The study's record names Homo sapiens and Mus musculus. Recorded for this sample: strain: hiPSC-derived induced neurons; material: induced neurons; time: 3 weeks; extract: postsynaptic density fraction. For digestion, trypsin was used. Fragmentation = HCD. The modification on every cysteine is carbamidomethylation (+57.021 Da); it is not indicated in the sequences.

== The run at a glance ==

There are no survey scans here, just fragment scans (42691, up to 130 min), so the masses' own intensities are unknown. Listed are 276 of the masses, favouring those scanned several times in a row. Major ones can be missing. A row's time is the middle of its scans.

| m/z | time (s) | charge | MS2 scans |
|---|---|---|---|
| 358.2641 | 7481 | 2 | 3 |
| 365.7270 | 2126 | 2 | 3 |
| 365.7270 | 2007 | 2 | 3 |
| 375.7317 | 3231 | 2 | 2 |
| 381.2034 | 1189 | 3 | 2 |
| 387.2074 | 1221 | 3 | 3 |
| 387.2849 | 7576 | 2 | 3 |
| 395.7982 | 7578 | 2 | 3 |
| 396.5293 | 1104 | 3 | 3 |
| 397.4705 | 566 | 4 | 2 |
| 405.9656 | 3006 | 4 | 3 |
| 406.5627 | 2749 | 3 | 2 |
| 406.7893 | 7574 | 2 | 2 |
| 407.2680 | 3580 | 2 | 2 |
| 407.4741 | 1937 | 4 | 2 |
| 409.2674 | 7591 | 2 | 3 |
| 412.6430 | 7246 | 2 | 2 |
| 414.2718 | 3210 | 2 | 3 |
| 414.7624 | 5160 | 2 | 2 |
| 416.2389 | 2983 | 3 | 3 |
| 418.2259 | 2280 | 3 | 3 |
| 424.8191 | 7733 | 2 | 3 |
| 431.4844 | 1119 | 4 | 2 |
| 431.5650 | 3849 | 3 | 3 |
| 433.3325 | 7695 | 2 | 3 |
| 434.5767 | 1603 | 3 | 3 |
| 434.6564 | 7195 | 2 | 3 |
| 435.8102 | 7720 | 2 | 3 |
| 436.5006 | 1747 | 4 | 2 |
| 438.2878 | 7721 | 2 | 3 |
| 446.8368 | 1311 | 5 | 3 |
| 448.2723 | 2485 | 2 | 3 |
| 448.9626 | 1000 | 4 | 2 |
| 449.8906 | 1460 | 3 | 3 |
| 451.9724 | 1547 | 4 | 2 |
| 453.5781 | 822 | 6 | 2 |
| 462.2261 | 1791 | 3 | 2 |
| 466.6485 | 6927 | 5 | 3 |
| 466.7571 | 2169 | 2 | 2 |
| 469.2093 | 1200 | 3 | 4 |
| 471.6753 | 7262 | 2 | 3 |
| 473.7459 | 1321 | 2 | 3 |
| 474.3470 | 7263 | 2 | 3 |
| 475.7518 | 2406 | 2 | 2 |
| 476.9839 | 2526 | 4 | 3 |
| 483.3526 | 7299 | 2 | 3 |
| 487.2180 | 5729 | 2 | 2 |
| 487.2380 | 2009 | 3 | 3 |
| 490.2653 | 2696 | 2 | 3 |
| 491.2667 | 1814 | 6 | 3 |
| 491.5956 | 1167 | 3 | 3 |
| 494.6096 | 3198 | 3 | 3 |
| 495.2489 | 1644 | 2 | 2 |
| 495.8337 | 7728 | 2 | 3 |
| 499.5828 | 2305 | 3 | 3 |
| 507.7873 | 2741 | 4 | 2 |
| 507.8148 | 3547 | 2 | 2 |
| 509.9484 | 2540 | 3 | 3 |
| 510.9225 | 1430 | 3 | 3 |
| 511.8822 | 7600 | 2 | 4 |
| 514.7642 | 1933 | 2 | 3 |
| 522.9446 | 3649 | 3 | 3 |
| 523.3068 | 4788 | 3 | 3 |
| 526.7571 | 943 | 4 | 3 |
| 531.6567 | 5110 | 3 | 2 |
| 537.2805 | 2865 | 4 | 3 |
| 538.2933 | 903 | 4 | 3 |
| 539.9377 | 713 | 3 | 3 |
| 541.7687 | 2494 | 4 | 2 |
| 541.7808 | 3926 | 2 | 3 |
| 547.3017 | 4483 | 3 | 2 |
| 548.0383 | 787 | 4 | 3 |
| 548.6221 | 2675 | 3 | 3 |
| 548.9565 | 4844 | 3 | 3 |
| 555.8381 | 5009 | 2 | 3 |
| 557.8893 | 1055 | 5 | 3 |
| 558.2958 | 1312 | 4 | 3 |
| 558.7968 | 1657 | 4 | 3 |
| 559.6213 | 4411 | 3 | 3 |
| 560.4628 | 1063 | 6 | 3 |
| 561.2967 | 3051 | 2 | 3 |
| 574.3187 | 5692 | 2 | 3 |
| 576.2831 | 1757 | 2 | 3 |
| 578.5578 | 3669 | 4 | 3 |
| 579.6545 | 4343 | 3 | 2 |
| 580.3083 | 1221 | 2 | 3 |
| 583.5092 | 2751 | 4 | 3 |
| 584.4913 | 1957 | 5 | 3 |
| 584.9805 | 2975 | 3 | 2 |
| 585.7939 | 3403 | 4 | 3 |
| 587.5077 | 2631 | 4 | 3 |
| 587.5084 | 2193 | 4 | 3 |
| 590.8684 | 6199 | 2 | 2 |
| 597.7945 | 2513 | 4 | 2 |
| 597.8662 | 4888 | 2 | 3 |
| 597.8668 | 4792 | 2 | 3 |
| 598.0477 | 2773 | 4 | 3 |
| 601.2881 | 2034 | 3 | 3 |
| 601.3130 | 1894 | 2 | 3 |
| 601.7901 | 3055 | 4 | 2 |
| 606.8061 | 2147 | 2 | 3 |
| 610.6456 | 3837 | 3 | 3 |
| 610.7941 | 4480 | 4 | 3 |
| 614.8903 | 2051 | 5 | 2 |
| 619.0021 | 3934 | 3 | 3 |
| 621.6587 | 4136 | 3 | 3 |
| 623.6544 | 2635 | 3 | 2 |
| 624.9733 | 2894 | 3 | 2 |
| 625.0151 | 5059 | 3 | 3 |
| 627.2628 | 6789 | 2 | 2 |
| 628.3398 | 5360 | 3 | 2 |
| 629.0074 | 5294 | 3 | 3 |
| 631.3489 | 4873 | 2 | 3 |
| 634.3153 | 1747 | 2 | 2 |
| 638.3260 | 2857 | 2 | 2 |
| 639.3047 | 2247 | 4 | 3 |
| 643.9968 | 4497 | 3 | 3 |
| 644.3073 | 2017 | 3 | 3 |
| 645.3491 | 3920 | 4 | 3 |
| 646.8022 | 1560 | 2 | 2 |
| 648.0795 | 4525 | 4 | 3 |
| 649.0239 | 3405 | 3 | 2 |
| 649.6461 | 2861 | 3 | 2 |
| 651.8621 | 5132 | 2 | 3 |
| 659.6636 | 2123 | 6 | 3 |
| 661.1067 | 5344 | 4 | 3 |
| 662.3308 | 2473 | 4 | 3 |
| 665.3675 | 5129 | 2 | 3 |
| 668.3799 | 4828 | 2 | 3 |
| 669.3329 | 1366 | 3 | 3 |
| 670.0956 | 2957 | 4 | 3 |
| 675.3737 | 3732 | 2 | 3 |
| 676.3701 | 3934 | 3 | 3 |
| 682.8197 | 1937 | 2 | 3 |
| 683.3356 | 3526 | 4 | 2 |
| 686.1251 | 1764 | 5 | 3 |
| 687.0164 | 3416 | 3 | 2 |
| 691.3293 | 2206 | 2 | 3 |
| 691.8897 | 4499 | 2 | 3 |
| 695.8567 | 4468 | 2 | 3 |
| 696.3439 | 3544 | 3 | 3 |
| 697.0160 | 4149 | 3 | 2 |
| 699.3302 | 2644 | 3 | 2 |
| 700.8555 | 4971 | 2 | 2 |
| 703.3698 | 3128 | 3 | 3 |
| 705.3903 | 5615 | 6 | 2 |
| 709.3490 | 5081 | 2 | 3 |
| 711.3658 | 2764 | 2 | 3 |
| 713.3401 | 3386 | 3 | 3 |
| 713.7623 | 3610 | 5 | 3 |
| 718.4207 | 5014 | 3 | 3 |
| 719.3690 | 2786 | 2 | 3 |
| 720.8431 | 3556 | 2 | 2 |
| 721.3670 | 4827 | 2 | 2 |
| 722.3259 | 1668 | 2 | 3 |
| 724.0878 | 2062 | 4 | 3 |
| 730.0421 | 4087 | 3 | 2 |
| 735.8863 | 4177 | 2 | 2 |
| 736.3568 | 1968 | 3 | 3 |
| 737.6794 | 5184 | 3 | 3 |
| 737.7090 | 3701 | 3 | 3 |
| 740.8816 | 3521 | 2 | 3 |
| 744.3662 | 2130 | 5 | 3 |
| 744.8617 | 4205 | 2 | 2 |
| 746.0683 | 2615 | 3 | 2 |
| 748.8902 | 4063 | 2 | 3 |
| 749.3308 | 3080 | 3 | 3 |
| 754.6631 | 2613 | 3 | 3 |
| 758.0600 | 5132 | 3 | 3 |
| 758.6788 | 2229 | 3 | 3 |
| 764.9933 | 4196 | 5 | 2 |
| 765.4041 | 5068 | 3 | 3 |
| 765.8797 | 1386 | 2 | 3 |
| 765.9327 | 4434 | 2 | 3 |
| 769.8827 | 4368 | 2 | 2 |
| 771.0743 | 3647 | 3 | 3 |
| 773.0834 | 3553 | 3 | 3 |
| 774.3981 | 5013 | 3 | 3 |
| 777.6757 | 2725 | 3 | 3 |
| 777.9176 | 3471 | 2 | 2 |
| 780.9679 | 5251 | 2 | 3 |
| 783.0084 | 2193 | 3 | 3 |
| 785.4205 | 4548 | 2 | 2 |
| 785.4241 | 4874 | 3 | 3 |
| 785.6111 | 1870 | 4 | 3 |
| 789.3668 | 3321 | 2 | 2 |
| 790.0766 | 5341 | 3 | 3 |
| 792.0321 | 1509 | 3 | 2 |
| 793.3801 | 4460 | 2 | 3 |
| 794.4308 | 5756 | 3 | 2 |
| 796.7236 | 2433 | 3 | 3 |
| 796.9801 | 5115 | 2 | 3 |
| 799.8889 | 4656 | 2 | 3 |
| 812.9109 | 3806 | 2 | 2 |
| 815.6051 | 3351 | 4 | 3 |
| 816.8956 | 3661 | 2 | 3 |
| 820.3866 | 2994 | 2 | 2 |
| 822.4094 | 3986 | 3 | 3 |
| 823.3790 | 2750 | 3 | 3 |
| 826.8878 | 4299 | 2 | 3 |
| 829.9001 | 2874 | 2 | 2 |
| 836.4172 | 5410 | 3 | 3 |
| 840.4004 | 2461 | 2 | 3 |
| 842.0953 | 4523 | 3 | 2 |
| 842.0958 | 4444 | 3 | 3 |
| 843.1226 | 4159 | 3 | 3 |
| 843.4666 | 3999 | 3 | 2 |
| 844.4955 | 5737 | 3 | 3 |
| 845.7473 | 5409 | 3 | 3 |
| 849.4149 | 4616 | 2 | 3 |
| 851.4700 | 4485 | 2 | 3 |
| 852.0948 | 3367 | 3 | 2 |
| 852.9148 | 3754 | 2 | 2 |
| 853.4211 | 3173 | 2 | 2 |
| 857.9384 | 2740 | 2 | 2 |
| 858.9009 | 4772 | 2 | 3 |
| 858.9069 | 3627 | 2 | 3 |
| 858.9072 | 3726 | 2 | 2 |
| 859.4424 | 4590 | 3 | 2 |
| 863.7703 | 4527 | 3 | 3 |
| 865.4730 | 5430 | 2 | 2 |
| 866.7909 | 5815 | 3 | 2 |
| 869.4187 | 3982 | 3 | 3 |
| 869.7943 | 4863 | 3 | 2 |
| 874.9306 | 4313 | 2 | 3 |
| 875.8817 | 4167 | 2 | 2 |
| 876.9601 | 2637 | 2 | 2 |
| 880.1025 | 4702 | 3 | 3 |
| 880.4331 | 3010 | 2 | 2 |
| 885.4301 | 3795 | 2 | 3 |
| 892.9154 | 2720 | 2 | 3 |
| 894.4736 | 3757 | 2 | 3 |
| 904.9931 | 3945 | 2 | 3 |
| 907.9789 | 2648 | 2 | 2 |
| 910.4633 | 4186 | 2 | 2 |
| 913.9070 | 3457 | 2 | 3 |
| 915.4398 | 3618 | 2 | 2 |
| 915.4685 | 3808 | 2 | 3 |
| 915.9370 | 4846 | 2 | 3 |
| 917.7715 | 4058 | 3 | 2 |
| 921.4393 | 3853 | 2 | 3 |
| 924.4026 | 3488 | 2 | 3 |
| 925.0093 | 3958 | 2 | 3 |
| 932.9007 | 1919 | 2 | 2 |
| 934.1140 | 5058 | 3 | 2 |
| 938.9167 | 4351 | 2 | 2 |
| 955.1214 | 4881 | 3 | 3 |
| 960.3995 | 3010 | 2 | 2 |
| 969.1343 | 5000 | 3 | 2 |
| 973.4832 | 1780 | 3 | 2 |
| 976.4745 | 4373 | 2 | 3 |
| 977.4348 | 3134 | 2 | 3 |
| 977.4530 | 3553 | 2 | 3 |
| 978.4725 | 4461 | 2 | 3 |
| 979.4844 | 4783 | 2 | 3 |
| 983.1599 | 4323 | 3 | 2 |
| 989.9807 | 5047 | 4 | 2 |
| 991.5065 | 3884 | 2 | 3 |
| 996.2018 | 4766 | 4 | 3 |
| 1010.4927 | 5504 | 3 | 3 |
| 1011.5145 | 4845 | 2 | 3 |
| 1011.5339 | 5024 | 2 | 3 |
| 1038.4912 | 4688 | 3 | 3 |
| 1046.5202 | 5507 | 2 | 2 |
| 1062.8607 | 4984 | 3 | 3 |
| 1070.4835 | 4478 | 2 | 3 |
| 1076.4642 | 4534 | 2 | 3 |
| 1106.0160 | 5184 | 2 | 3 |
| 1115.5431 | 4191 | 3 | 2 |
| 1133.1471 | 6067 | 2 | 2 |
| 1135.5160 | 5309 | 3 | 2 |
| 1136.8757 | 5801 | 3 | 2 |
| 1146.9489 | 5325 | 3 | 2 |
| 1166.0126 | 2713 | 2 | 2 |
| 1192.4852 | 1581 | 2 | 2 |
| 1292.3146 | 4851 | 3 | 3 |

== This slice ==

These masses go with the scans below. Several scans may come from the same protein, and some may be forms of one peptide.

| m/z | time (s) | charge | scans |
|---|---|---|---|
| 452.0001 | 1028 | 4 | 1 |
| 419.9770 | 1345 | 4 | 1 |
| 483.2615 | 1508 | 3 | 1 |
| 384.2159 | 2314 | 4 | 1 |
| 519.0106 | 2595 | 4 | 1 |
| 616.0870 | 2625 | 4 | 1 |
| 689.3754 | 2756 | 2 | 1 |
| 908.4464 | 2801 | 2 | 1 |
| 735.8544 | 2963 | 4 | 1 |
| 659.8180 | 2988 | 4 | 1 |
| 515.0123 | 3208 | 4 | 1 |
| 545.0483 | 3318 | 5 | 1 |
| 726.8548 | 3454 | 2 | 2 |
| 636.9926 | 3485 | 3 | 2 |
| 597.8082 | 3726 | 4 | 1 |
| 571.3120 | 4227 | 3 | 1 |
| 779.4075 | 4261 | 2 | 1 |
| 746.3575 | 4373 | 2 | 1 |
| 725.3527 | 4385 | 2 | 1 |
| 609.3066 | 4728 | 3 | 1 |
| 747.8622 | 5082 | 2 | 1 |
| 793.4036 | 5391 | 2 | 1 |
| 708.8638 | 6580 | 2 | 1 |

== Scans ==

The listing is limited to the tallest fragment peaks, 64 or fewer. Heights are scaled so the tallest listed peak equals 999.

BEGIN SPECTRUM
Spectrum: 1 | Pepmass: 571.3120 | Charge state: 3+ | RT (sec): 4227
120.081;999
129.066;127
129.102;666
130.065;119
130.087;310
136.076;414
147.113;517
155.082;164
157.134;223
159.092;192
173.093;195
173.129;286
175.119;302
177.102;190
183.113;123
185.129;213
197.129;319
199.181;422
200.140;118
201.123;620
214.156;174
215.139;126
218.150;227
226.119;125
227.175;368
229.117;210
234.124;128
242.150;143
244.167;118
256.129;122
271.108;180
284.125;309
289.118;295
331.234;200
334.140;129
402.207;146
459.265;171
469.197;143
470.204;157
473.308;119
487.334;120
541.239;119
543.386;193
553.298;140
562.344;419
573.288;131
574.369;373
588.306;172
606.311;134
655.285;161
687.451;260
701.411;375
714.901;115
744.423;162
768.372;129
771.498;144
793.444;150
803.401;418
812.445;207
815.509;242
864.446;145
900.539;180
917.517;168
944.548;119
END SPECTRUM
Best match: (+26.02)-EQWANLEQLSAIRK
P(correct): 0.90
Other candidates: none close
Protein: Spectrin beta chain, non-erythrocytic 1 (SPTBN1, Q01082)
Peak annotations:
129.10: y1-H2O
130.09: y1-NH3
147.11: y1
159.09: immonium W
200.14: y3-NH3++
244.17: y4++
256.13: a2
284.13: b2
470.20: b3
487.33: y4
541.24: b4
574.37: y5
655.29: b5
687.45: y6
714.90: y12++
768.37: b6
815.51: y7
944.55: y8

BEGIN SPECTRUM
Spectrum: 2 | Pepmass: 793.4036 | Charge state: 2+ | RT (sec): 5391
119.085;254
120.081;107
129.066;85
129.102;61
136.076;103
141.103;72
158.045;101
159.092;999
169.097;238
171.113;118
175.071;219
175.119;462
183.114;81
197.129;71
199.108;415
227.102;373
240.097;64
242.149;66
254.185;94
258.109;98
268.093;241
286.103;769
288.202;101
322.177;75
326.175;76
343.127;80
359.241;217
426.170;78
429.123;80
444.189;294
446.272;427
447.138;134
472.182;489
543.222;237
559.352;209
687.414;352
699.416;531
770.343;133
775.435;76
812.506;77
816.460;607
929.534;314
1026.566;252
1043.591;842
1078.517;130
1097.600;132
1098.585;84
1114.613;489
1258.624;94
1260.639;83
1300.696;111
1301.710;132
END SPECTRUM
Best match: (+27.99)-EQWANLEQLSAIR
P(correct): 0.90
Other candidates: none close
Protein: Spectrin beta chain, non-erythrocytic 1 (SPTBN1, Q01082)
Peak annotations:
158.05: b1
159.09: immonium W
175.12: y1
242.15: int QL
258.11: a2
268.09: b2-H2O
286.10: b2
288.20: y2
359.24: y3
444.19: a3
446.27: y4
472.18: b3
543.22: b4
559.35: y5
687.41: y6
770.34: b6
816.46: y7
929.53: y8
1026.57: y9-NH3
1043.59: y9
1097.60: y10-NH3
1114.61: y10
1300.70: y11
1301.71: y11 13C

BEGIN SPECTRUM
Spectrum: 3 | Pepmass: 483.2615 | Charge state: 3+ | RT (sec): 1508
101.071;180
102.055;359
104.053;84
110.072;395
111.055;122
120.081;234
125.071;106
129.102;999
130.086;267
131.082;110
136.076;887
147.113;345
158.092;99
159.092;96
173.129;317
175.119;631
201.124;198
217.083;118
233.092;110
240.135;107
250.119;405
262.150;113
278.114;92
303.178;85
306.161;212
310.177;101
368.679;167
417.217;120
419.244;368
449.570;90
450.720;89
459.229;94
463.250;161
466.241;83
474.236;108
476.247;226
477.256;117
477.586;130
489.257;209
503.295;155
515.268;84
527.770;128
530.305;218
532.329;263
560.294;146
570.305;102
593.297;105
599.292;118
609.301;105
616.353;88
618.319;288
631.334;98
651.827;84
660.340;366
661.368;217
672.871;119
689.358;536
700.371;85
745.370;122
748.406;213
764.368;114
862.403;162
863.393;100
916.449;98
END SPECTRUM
Best match: KNRETASELLMR
P(correct): 0.99
Other candidates: none close
Protein: Spectrin beta chain, non-erythrocytic 1 (SPTBN1, Q01082)
Peak annotations:
102.06: immonium E
104.05: immonium M
158.09: y1-NH3
175.12: y1
306.16: y2
419.24: y3
477.26: precursor-H2O+++
477.59: precursor-NH3+++
515.27: b9++
532.33: y4
651.83: y11-NH3++
660.34: y11++
661.37: y5
700.37: b6
748.41: y6
916.45: b8

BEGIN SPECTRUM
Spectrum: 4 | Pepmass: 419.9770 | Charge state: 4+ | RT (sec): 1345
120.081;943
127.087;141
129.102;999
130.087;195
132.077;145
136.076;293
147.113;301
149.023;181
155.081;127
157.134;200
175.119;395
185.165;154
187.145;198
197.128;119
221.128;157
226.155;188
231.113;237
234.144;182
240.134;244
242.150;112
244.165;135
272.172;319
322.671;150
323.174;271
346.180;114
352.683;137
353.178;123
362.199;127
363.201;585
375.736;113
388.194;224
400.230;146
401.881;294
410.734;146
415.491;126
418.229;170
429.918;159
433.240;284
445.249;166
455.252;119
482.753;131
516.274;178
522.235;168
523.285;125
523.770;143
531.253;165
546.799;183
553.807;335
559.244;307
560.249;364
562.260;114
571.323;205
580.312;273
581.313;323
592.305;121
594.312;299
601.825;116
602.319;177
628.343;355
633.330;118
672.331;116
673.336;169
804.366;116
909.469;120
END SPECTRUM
Best match: NQTLQKEIQGHQPR
P(correct): 0.99
Other candidates: none close
Protein: Spectrin beta chain, non-erythrocytic 1 (SPTBN1, Q01082)
Peak annotations:
175.12: y1
272.17: y2
353.18: y6-NH3++
400.23: y3
418.23: y7++
445.25: y11+++
482.75: y8++
546.80: y9++
594.31: y5
601.83: y10-H2O++
602.32: y10-NH3++

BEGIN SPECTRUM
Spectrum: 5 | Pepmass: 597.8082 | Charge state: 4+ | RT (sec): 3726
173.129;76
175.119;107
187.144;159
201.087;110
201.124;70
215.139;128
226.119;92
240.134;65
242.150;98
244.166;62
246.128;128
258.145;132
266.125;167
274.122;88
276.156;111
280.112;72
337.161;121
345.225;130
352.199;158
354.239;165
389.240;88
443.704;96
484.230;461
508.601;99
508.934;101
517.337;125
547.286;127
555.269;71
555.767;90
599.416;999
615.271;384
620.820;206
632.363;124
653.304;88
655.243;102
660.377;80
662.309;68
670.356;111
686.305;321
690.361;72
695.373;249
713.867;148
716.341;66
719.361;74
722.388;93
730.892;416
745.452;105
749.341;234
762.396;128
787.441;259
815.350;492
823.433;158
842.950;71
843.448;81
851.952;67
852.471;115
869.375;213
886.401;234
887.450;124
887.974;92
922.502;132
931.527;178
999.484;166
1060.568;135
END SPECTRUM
Best match: HQAFMAELASNKEWLDKIEK
P(correct): 0.99
Other candidates: none close
Protein: Spectrin beta chain, non-erythrocytic 1 (SPTBN1, Q01082)
Peak annotations:
201.09: int AE
258.15: y2-H2O
266.13: b2
276.16: y2
337.16: b3
389.24: y3
484.23: b4
517.34: y4
615.27: b5
632.36: y5
686.31: b6
695.37: y11++
730.89: y12++
745.45: y6
787.44: y13++
815.35: b7
842.95: y14-H2O++
843.45: y14-NH3++
851.95: y14++
931.53: y7
1060.57: y8
Probable second peptide in the scan: TLHWDTDPSVLQLHSDSDLGR (4+, m/z 598.80): y1 175.12, b2 215.14, y3 345.23, b3 352.20, y5 547.29, b5 653.30, y6 662.31, y7 749.34, b7 869.38, y8 886.40, y9 999.48

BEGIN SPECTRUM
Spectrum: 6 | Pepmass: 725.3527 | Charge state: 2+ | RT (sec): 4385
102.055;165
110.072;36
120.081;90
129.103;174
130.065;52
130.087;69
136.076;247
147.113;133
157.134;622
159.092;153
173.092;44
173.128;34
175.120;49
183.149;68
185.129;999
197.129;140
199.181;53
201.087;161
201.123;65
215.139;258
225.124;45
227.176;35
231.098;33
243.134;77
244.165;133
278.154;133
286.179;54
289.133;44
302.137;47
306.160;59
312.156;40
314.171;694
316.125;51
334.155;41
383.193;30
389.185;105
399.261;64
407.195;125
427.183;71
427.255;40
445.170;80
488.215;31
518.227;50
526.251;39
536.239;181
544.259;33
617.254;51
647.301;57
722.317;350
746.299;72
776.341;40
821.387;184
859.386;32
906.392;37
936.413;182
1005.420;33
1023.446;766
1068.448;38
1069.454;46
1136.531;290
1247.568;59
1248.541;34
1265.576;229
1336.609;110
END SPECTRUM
Best match: LAEISDVWEEMK
P(correct): 0.99
Other candidates: none close
Protein: Spectrin beta chain, non-erythrocytic 1 (SPTBN1, Q01082)
Peak annotations:
102.06: immonium E
129.10: y1-H2O
130.09: y1-NH3
147.11: y1
157.13: a2
159.09: immonium W
173.09: int AE-CO
173.13: int IS-CO
185.13: b2
201.09: int AE
201.12: int IS
215.14: int EI-CO
225.12: int EI-H2O
243.13: int EI
278.15: y2
286.18: a3
302.14: int SDV
314.17: b3
389.19: y3-H2O
399.26: a4
407.20: y3
427.26: b4
445.17: int WEE
488.22: int SDVW
518.23: y4-H2O
536.24: y4
722.32: y5
821.39: y6
936.41: y7
1023.45: y8
1136.53: y9
1247.57: y10-H2O
1248.54: y10-NH3
1265.58: y10
1336.61: y11

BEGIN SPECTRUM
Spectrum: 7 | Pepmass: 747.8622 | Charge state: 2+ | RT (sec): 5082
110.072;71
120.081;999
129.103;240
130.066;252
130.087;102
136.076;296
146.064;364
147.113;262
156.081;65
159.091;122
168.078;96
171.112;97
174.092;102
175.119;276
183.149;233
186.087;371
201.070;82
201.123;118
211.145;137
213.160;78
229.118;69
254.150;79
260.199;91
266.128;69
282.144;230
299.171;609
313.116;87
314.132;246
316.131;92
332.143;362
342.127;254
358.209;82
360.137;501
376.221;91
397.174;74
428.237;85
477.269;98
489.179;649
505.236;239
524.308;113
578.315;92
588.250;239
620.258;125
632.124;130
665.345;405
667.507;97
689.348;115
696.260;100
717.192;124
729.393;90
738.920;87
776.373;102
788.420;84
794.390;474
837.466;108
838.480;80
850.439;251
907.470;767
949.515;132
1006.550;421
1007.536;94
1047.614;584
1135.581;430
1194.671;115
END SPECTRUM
Best match: (+42.01)-MWEVLESTTQTK
P(correct): 0.75
Other candidates: other [0.25]
Protein: Spectrin beta chain, non-erythrocytic 1 (SPTBN1, Q01082), if the peptide is right
Peak annotations:
129.10: y1-H2O
130.09: y1-NH3
146.06: a1
147.11: y1
159.09: immonium W
201.12: int EV-CO
213.16: int VL
229.12: int EV
316.13: int WE
332.14: a2
342.13: b2-H2O
358.21: y3-H2O
360.14: b2
376.22: y3
477.27: y4
489.18: b3
578.32: y5
588.25: b4
665.35: y6
776.37: y7-H2O
794.39: y7
907.47: y8
1006.55: y9
1135.58: y10

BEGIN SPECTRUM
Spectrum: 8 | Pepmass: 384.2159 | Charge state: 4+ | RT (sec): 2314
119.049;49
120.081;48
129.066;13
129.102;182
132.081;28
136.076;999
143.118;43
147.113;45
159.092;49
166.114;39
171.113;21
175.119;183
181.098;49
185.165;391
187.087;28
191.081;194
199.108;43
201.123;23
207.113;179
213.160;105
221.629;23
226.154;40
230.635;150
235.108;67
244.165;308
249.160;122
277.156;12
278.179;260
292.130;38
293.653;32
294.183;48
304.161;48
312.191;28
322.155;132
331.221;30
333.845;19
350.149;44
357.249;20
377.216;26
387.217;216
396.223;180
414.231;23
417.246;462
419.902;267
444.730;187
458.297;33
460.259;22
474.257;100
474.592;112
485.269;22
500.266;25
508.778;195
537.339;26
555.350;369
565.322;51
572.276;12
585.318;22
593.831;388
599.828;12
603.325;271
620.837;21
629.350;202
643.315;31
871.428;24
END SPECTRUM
Best match: LYAGLKDLAEERR
P(correct): 0.99
Other candidates: none close
Protein: Spectrin beta chain, non-erythrocytic 1 (SPTBN1, Q01082)
Peak annotations:
129.07: int AG
136.08: immonium Y
143.12: int GL-CO
166.11: y2++
171.11: int GL
175.12: y1
207.11: int YA-CO
221.63: y3-H2O++
230.64: y3++
235.11: int YA
249.16: a2
277.16: b2
292.13: int YAG
331.22: y2
377.22: y9+++
387.22: y6++
396.22: y10+++
419.90: y11+++
444.73: y7++
460.26: y3
474.26: y12+++
474.59: y12+++ 13C
500.27: y8-NH3++
508.78: y8++
565.32: y9++
572.28: y4-NH3
585.32: y10-NH3++
593.83: y10++
620.84: y11-NH3++
629.35: y11++
643.32: y5-NH3
871.43: y7-NH3

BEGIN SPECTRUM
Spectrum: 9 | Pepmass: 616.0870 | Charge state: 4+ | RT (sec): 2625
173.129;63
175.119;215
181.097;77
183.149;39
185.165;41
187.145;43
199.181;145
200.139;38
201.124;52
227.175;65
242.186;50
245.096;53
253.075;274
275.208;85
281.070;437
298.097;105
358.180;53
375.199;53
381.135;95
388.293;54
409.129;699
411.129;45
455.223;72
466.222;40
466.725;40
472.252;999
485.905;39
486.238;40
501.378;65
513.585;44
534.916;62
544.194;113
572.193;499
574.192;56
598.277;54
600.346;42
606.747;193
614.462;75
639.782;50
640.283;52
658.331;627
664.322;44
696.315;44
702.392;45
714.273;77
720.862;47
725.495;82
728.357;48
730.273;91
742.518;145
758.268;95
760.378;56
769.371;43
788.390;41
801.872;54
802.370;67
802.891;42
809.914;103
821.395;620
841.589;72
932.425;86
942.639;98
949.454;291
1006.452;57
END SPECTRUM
Best match: M(+15.99)PLATSTDHGHNLQTVQLLIKK
P(correct): 0.90
Other candidates: none close
Protein: Spectrin beta chain, non-erythrocytic 1 (SPTBN1, Q01082)
Peak annotations:
181.10: b2-CH4SO
245.10: b2
275.21: y2
358.18: b3
388.29: y3
501.38: y4
614.46: y5
639.78: b12++
640.28: b12++ 13C
725.50: y6-NH3
742.52: y6
769.37: b8-CH4SO
801.87: b15-H2O++
802.37: b15-NH3++
841.59: y7
942.64: y8

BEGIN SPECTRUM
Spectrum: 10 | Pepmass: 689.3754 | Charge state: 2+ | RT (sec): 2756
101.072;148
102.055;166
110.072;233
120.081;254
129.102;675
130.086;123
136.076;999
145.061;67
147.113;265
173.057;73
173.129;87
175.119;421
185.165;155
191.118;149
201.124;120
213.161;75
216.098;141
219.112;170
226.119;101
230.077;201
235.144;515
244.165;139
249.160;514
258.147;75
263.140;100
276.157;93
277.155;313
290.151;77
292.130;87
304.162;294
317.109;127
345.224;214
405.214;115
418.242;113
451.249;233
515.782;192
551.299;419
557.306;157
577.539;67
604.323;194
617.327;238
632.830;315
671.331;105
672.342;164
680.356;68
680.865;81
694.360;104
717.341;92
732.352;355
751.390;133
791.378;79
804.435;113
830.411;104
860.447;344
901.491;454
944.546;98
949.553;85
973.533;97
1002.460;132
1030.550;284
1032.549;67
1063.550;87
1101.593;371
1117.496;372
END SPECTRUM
Compared with scan 8, this peptide measures about 156.10 Da lighter. Recurring here: that scan's b2 and y1. Moved by the same mass, divided by the ion's charge: that scan's y3 to 304.16 (y2 here), y10++ to 515.78 (y9++ here), y11++ to 551.30 (y10++ here).
Best match: LYAGLKDLAEER
P(correct): 0.99
Other candidates: none close
Protein: Spectrin beta chain, non-erythrocytic 1 (SPTBN1, Q01082)
Peak annotations:
102.06: immonium E
136.08: immonium Y
175.12: y1
249.16: a2
277.16: b2
292.13: int YAG
304.16: y2
405.21: b4
515.78: y9++
551.30: y10++
617.33: y5
632.83: y11++
680.87: precursor-NH3++
732.35: y6
860.45: y7
973.53: y8
1030.55: y9
1101.59: y10
Probable second peptide in the scan: YVDGDLCPDGIR (2+, m/z 690.32): b2 263.14, y3 345.22, y5 557.31, y6 717.34, y10 1117.50

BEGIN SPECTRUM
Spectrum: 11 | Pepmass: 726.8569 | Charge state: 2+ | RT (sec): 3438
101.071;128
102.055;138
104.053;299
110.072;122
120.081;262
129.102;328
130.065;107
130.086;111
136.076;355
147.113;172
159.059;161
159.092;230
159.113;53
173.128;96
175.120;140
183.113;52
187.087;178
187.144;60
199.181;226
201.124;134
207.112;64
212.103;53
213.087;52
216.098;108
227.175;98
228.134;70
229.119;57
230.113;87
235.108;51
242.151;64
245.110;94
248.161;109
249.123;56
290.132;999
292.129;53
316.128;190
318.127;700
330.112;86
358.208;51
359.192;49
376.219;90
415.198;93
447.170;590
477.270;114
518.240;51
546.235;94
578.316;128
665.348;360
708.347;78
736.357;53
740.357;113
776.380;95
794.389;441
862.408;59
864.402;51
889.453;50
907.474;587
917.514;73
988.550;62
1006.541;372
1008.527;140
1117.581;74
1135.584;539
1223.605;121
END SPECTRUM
Best match: MWEVLESTTQTK
P(correct): 0.99
Other candidates: none close
Protein: Spectrin beta chain, non-erythrocytic 1 (SPTBN1, Q01082)
Peak annotations:
101.07: immonium Q
102.06: immonium E
104.05: immonium M
129.10: y1-H2O
130.09: y1-NH3
147.11: y1
159.09: immonium W
201.12: int EV-CO
212.10: int TQ-H2O
229.12: int EV
230.11: int TQ
248.16: y2
290.13: a2
316.13: int WE
318.13: b2
358.21: y3-H2O
359.19: y3-NH3
376.22: y3
415.20: int WEV
447.17: b3
477.27: y4
518.24: a4
546.24: b4
578.32: y5
665.35: y6
776.38: y7-H2O
794.39: y7
907.47: y8
1006.54: y9
1117.58: y10-H2O
1135.58: y10

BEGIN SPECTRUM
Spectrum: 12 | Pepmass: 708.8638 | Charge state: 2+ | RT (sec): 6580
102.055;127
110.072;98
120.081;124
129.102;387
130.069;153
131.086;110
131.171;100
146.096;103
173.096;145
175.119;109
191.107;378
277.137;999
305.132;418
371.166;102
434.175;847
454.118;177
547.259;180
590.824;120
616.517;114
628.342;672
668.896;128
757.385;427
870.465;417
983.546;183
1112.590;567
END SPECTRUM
Best match: (+26.02)-FMELLEPLNER
P(correct): 0.80
Other candidates: other [0.20]
Protein: Spectrin beta chain, non-erythrocytic 1 (SPTBN1, Q01082), if the peptide is right
Peak annotations:
102.06: immonium E
120.08: immonium F
146.10: a1
175.12: y1
277.14: a2
305.13: b2
434.18: b3
547.26: b4
628.34: y5
757.39: y6
870.47: y7
983.55: y8
1112.59: y9

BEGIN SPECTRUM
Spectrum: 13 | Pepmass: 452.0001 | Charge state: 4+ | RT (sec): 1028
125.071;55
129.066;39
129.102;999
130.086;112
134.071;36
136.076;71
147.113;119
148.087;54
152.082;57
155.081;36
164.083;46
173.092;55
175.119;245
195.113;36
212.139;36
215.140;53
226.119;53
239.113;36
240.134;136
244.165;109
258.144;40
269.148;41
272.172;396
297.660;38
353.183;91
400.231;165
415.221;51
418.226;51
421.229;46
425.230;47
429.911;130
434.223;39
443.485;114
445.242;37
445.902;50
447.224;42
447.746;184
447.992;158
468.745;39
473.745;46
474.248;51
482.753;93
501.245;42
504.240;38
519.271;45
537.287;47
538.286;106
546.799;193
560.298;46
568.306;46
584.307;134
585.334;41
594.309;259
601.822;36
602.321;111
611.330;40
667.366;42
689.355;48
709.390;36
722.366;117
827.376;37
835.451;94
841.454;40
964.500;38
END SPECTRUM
Compared with scan 4, the neutral mass is about 128.09 Da heavier. Shared peaks include that scan's y1, y2, y3, y5, y7++, y8++, y9++ and y11+++.
Best match: KNQTLQKEIQGHQPR
P(correct): 0.99
Other candidates: none close
Protein: Spectrin beta chain, non-erythrocytic 1 (SPTBN1, Q01082)
Peak annotations:
175.12: y1
215.14: int TL
226.12: b2-NH3
240.13: int KE-H2O
258.14: int KE
269.15: y4++
272.17: y2
297.66: y5++
400.23: y3
418.23: y7++
445.24: y11+++
447.75: precursor-NH3++++
473.75: y8-H2O++
474.25: y8-H2O++ 13C
482.75: y8++
537.29: y4
538.29: y9-NH3++
546.80: y9++
568.31: b5-NH3
585.33: b5
594.31: y5
601.82: y10-H2O++
602.32: y10-NH3++
667.37: y11++
709.39: y12-NH3++
722.37: y6
835.45: y7
964.50: y8

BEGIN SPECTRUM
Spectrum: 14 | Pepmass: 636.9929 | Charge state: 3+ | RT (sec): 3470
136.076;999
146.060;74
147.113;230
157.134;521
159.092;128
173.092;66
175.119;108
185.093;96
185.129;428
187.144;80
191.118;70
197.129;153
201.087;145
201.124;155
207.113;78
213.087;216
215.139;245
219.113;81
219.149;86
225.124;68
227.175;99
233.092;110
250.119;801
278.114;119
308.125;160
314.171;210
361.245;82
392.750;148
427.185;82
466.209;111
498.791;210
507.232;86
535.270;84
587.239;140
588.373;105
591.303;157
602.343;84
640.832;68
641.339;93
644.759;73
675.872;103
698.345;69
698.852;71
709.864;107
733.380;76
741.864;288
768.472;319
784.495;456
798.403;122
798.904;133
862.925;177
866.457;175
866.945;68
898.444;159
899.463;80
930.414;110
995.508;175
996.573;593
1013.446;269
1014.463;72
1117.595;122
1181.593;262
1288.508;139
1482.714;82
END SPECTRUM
Relative to scan 6, the neutral mass is about 459.27 Da heavier. Shared peaks include scan 6's b2, b3 and y1. Shifted by that mass: that scan's y4 to 995.51 (y8 here), y5 to 1181.59 (y9 here), y8 to 1482.71 (y12 here).
Best match: LAEISDVWEEM(+15.99)KTTLK
P(correct): 0.99
Other candidates: none close
Protein: Spectrin beta chain, non-erythrocytic 1 (SPTBN1, Q01082)
Peak annotations:
147.11: y1
157.13: a2
159.09: immonium W
185.13: b2
314.17: b3
361.25: y3
591.30: y9++
640.83: y10++
641.34: y10++ 13C
698.35: y11++
698.85: y11++ 13C
709.86: y12-CH4SO++
741.86: y12++
798.40: y13++
798.90: y13++ 13C
862.93: y14++
898.44: y15++
995.51: y8
1117.60: y9-CH4SO
1181.59: y9
1482.71: y12

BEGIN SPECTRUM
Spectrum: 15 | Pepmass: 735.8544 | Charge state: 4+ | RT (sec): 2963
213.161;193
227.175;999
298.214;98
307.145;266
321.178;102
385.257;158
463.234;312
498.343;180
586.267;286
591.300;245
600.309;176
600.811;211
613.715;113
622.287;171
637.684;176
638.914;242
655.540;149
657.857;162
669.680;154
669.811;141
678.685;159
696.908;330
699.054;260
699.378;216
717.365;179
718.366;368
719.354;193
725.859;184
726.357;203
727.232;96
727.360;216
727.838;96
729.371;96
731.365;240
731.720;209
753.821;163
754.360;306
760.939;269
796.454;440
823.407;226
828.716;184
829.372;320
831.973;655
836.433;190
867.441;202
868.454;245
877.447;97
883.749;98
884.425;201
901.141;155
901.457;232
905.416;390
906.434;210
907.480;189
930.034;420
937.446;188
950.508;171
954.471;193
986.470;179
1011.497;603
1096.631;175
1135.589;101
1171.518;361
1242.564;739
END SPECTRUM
Best match: no peptide assigned

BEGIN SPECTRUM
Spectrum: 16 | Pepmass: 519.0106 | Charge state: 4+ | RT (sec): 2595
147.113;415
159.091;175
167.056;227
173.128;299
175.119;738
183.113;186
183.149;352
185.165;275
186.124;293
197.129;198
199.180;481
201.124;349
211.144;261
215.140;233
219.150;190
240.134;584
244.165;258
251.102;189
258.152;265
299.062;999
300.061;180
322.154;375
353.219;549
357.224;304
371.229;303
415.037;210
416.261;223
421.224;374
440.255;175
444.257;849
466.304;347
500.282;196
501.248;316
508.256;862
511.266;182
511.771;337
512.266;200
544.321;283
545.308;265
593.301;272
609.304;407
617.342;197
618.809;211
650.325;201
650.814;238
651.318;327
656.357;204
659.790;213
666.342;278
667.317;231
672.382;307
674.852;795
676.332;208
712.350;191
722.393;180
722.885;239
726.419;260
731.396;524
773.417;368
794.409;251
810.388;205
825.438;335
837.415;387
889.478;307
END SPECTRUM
Best match: EKILSSDDYGKDLTSVM(+15.99)R
P(correct): 0.99
Other candidates: none close
Protein: Spectrin beta chain, non-erythrocytic 1 (SPTBN1, Q01082)
Peak annotations:
175.12: y1
240.13: b2-H2O
322.15: y2
353.22: b3-H2O
357.22: y3-CH4SO
371.23: b3
421.22: y3
444.26: y4-CH4SO
466.30: b4-H2O
508.26: y4
511.77: y9++
545.31: y5-CH4SO
593.30: y10++
609.30: y5
618.81: b11++
650.81: y11++
651.32: y11++ 13C
667.32: b12-H2O++
722.39: y6
773.42: y7-CH4SO
837.42: y7

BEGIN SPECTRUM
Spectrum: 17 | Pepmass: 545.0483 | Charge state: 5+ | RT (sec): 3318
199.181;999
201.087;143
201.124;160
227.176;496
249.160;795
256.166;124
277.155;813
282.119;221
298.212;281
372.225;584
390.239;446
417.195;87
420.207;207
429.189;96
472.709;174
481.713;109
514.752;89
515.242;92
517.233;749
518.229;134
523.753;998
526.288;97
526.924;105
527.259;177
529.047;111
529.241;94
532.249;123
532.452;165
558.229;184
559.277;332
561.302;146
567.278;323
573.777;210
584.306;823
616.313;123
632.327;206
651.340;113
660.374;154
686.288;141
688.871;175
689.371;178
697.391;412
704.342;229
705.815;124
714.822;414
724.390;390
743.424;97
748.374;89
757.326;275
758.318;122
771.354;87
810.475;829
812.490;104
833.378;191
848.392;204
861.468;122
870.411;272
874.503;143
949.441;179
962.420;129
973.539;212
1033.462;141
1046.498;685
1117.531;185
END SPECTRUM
Best match: SGHFEQAIKEGEDM(+15.99)IAEEHFGSEK
P(correct): 0.99
Other candidates: none close
Protein: Spectrin beta chain, non-erythrocytic 1 (SPTBN1, Q01082)
Peak annotations:
282.12: b3
417.20: y7++
420.21: y4
429.19: b4
472.71: y8-H2O++
481.71: y8++
517.23: y9++
532.25: precursor-CH4SO^5
532.45: precursor-CH4SO^5 13C
558.23: b5
567.28: y5
573.78: y10++
686.29: b6
704.34: y6
705.82: b13-H2O++
714.82: b13++
757.33: b7
833.38: y7
870.41: b8
962.42: y8
1033.46: y9

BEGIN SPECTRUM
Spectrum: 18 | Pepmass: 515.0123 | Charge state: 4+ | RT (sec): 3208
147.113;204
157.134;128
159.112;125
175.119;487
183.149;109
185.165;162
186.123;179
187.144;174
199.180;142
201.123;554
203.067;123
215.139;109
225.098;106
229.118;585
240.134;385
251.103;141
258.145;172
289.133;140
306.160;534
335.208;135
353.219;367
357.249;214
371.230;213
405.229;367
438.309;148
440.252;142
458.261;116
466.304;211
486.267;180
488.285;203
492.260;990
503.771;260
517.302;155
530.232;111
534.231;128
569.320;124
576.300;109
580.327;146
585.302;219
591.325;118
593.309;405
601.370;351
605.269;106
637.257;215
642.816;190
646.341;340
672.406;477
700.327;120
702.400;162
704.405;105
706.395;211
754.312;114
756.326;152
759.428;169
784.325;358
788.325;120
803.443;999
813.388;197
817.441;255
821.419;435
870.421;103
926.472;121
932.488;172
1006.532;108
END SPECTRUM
Compared with scan 16, the neutral mass is about 15.99 Da lighter. The peaks in common include that scan's b3 and y1. Shifted by that mass: that scan's y2 to 306.16, y3 to 405.23, y4 to 492.26, y5 to 593.31, y6 to 706.40.
Best match: EKILSSDDYGKDLTSVMR
P(correct): 0.99
Other candidates: none close
Protein: Spectrin beta chain, non-erythrocytic 1 (SPTBN1, Q01082)
Peak annotations:
175.12: y1
186.12: int GK
187.14: int LT-CO
201.12: int LS
203.07: int SD
215.14: int LT
229.12: int DL
240.13: b2-H2O
258.15: b2
289.13: y2-NH3
306.16: y2
353.22: b3-H2O
371.23: b3
405.23: y3
458.26: int KDLT
466.30: b4-H2O
492.26: y4
503.77: y9++
576.30: y10-H2O++
585.30: y10++
593.31: y5
642.82: y11++
700.33: y12++
706.40: y6
821.42: y7
870.42: b8-H2O
932.49: y8-NH3
1006.53: y9

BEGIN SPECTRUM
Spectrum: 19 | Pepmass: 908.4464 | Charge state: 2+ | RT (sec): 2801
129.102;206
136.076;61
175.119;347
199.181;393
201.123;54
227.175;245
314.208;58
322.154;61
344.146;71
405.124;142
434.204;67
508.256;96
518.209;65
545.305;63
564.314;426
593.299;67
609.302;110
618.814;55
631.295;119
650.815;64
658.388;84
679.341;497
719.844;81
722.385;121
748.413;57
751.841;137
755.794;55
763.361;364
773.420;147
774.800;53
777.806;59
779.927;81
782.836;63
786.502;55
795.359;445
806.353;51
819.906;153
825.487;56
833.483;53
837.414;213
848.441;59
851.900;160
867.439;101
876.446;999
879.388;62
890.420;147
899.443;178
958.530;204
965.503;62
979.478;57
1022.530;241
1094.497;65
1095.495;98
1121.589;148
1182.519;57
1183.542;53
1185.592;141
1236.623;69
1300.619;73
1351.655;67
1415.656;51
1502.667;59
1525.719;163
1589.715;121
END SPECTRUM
Compared with scan 16, this peptide measures about 257.14 Da lighter. The peaks in common include scan 16's y1, y2, y4, y5, y6, y7, y10++ and y11++.
Best match: ILSSDDYGKDLTSVM(+15.99)R
P(correct): 0.99
Other candidates: none close
Protein: Spectrin beta chain, non-erythrocytic 1 (SPTBN1, Q01082)
Peak annotations:
136.08: immonium Y
175.12: y1
199.18: a2
201.12: int LS
227.18: b2
314.21: b3
322.15: y2
405.12: int SSDD
508.26: y4
545.31: y5-CH4SO
593.30: y10++
609.30: y5
618.81: y11-CH4SO++
631.30: b6
650.82: y11++
658.39: y6-CH4SO
719.84: y13-CH4SO++
722.39: y6
751.84: y13++
763.36: y14-CH4SO++
773.42: y7-CH4SO
795.36: y14++
819.91: y15-CH4SO++
837.41: y7
851.90: y15++
876.45: precursor-CH4SO++
899.44: precursor-H2O++
958.53: y9-CH4SO
965.50: y8
979.48: b9
1022.53: y9
1094.50: b10
1121.59: y10-CH4SO
1185.59: y10
1236.62: y11-CH4SO
1300.62: y11
1351.66: y12-CH4SO
1415.66: y12
1502.67: y13
1525.72: y14-CH4SO
1589.72: y14

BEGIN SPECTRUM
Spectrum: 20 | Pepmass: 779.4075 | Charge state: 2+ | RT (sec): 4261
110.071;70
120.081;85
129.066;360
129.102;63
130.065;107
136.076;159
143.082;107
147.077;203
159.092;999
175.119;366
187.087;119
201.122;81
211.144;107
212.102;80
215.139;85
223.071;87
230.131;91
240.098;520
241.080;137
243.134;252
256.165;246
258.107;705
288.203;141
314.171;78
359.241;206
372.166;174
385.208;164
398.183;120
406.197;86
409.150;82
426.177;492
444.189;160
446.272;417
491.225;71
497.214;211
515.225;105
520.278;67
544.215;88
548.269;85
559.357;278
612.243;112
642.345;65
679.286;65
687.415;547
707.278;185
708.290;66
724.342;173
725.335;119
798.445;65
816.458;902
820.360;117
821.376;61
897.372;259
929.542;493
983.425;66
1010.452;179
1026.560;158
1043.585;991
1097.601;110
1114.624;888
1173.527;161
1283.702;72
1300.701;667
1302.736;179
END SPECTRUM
Against scan 2, the neutral mass is about 27.99 Da lighter. Recurring here: that scan's y4, y5, y6, y7, y8, y9, y10 and y11. Moved by the same mass: scan 2's b2 to 258.11, b3 to 444.19, b4 to 515.23.
Best match: EQWANLEQLSAIR
P(correct): 0.99
Other candidates: none close
Protein: Spectrin beta chain, non-erythrocytic 1 (SPTBN1, Q01082)
Peak annotations:
159.09: immonium W
175.12: y1
201.12: int LS
215.14: int LE-CO
240.10: b2-H2O
241.08: b2-NH3
243.13: int LE
258.11: b2
288.20: y2
359.24: y3
372.17: int WAN
426.18: b3-H2O
444.19: b3
446.27: y4
497.21: b4-H2O
515.23: b4
559.36: y5
612.24: b5-NH3
642.35: y11-NH3++
687.42: y6
724.34: b6-H2O
798.45: y7-H2O
816.46: y7
929.54: y8
1026.56: y9-NH3
1043.59: y9
1097.60: y10-NH3
1114.62: y10
1300.70: y11
Probable second peptide in the scan: AALEYLGSFDHYAT (2+, m/z 779.37): b2 143.08, b3 256.17, b4 385.21, y4 491.23, b5 548.27, y8 897.37, y9 1010.45, y10 1173.53

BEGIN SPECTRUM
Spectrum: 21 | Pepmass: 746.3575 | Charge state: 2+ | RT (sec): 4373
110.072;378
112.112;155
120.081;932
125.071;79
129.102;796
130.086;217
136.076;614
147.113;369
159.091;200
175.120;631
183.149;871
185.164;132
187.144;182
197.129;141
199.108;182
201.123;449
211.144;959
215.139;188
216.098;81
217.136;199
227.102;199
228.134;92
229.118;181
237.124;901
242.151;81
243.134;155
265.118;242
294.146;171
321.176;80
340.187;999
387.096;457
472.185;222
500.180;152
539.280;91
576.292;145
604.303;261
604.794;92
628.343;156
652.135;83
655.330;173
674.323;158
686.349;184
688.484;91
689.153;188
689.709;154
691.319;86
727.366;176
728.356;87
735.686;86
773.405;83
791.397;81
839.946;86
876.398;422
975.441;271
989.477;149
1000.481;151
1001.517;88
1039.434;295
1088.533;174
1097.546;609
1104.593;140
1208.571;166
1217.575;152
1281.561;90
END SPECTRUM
Best match: (+26.02)-LAEISDVWEEM(+15.99)K
P(correct): 0.90
Other candidates: none close
Protein: Spectrin beta chain, non-erythrocytic 1 (SPTBN1, Q01082)
Peak annotations:
112.11: a1
129.10: y1-H2O
130.09: y1-NH3
147.11: y1
159.09: immonium W
183.15: a2
211.14: b2
294.15: y2
340.19: b3
655.33: b6
975.44: y8-CH4SO
1039.43: y8
1088.53: y9-CH4SO
1217.58: y10-CH4SO
1281.56: y10

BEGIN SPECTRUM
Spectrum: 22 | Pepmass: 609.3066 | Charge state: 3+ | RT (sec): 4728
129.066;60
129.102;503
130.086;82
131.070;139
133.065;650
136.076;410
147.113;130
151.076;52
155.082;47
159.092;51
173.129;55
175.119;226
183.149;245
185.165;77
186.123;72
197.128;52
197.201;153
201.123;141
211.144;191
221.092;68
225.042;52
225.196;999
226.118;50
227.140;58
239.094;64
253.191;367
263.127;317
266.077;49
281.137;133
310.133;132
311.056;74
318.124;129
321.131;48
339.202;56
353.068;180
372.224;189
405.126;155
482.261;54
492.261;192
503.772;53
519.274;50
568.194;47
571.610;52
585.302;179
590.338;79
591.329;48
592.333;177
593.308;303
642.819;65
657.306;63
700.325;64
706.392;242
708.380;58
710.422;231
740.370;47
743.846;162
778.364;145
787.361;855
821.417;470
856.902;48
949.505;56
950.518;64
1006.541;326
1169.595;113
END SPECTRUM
Relative to scan 18, the neutral mass is about 231.12 Da lighter. Recurring here: scan 18's y5, y6, y7, y9, y9++, y10++, y11++ and y12++.
Best match: (+26.02)-ILSSDDYGKDLTSVMR
P(correct): 0.65
Other candidates: other [0.35]
Protein: Spectrin beta chain, non-erythrocytic 1 (SPTBN1, Q01082), if the peptide is right
Peak annotations:
136.08: immonium Y
173.13: int LS-CO
175.12: y1
186.12: int GK
201.12: int LS
221.09: int YG
225.20: a2
253.19: b2
405.13: int SSDD
492.26: y4
503.77: y9++
585.30: y10++
593.31: y5
642.82: y11++
657.31: b6
700.33: y12++
706.39: y6
743.85: y13++
778.36: y14-H2O++
787.36: y14++
821.42: y7
949.51: y8
1006.54: y9
1169.60: y10

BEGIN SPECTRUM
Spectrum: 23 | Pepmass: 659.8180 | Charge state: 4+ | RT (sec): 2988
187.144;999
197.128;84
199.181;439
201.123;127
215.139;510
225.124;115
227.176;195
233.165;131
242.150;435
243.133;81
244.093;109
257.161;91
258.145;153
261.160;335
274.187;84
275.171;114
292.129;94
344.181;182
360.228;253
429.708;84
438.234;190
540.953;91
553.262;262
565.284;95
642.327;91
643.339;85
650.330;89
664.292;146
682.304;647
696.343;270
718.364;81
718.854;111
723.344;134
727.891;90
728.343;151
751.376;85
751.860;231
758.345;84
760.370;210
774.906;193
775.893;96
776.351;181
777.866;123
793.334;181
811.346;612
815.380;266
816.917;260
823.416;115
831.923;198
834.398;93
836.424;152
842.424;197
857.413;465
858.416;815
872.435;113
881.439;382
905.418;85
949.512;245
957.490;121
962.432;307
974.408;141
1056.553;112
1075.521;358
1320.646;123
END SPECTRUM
Best match: LLTQHENIKNEIDNYEEDYQK
P(correct): 0.99
Other candidates: none close
Protein: Spectrin beta chain, non-erythrocytic 1 (SPTBN1, Q01082)
Peak annotations:
199.18: a2
227.18: b2
257.16: y2-H2O
258.15: y2-NH3
275.17: y2
438.23: y3
553.26: y4
664.29: y5-H2O
682.30: y5
774.91: b13++
793.33: y6-H2O
811.35: y6
823.42: b14-NH3++
831.92: b14++
836.42: b7
949.51: b8
974.41: y7

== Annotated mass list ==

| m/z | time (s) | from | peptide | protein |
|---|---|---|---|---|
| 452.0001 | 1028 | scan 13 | KNQTLQKEIQGHQPR | SPTBN1 |
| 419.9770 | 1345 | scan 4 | NQTLQKEIQGHQPR | SPTBN1 |
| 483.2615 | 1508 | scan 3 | KNRETASELLMR | SPTBN1 |
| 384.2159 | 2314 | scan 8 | LYAGLKDLAEERR | SPTBN1 |
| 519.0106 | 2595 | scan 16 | EKILSSDDYGKDLTSVM(+15.99)R | SPTBN1 |
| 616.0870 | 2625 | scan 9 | M(+15.99)PLATSTDHGHNLQTVQLLIKK | SPTBN1 |
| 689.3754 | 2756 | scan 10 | LYAGLKDLAEER | SPTBN1 |
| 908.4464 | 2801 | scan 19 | ILSSDDYGKDLTSVM(+15.99)R | SPTBN1 |
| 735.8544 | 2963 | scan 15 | unassigned | - |
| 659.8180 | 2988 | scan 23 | LLTQHENIKNEIDNYEEDYQK | SPTBN1 |
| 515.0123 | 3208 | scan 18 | EKILSSDDYGKDLTSVMR | SPTBN1 |
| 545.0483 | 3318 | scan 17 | SGHFEQAIKEGEDM(+15.99)IAEEHFGSEK | SPTBN1 |
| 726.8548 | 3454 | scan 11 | MWEVLESTTQTK | SPTBN1 |
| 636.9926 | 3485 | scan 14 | LAEISDVWEEM(+15.99)KTTLK | SPTBN1 |
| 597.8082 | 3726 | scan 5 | HQAFMAELASNKEWLDKIEK | SPTBN1 |
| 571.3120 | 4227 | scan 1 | (+26.02)-EQWANLEQLSAIRK | SPTBN1 |
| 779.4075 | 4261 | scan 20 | EQWANLEQLSAIR | SPTBN1 |
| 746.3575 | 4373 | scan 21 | (+26.02)-LAEISDVWEEM(+15.99)K | SPTBN1 |
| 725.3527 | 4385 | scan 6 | LAEISDVWEEMK | SPTBN1 |
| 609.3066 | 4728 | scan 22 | (+26.02)-ILSSDDYGKDLTSVMR (uncertain) | SPTBN1, if the peptide is right |
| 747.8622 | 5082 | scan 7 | (+42.01)-MWEVLESTTQTK (uncertain) | SPTBN1, if the peptide is right |
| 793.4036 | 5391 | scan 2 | (+27.99)-EQWANLEQLSAIR | SPTBN1 |
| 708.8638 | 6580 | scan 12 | (+26.02)-FMELLEPLNER (uncertain) | SPTBN1, if the peptide is right |

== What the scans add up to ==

- Scans 1, 2, 3, 4, 5, 6, 8, 9, 10, 11, 13, 14, 16, 17, 18, 19, 20, 21 and 23: 16 peptides of Spectrin beta chain, non-erythrocytic 1 (SPTBN1, Q01082). These scans cover residues 658-675, 691-714, 724-737, 1037-1052, 1100-1120, 1259-1270, 1316-1335, 1361-1372, 1505-1540 and 1679-1691 of its 2364 residues. Scans 7, 12 and 22 may belong here too.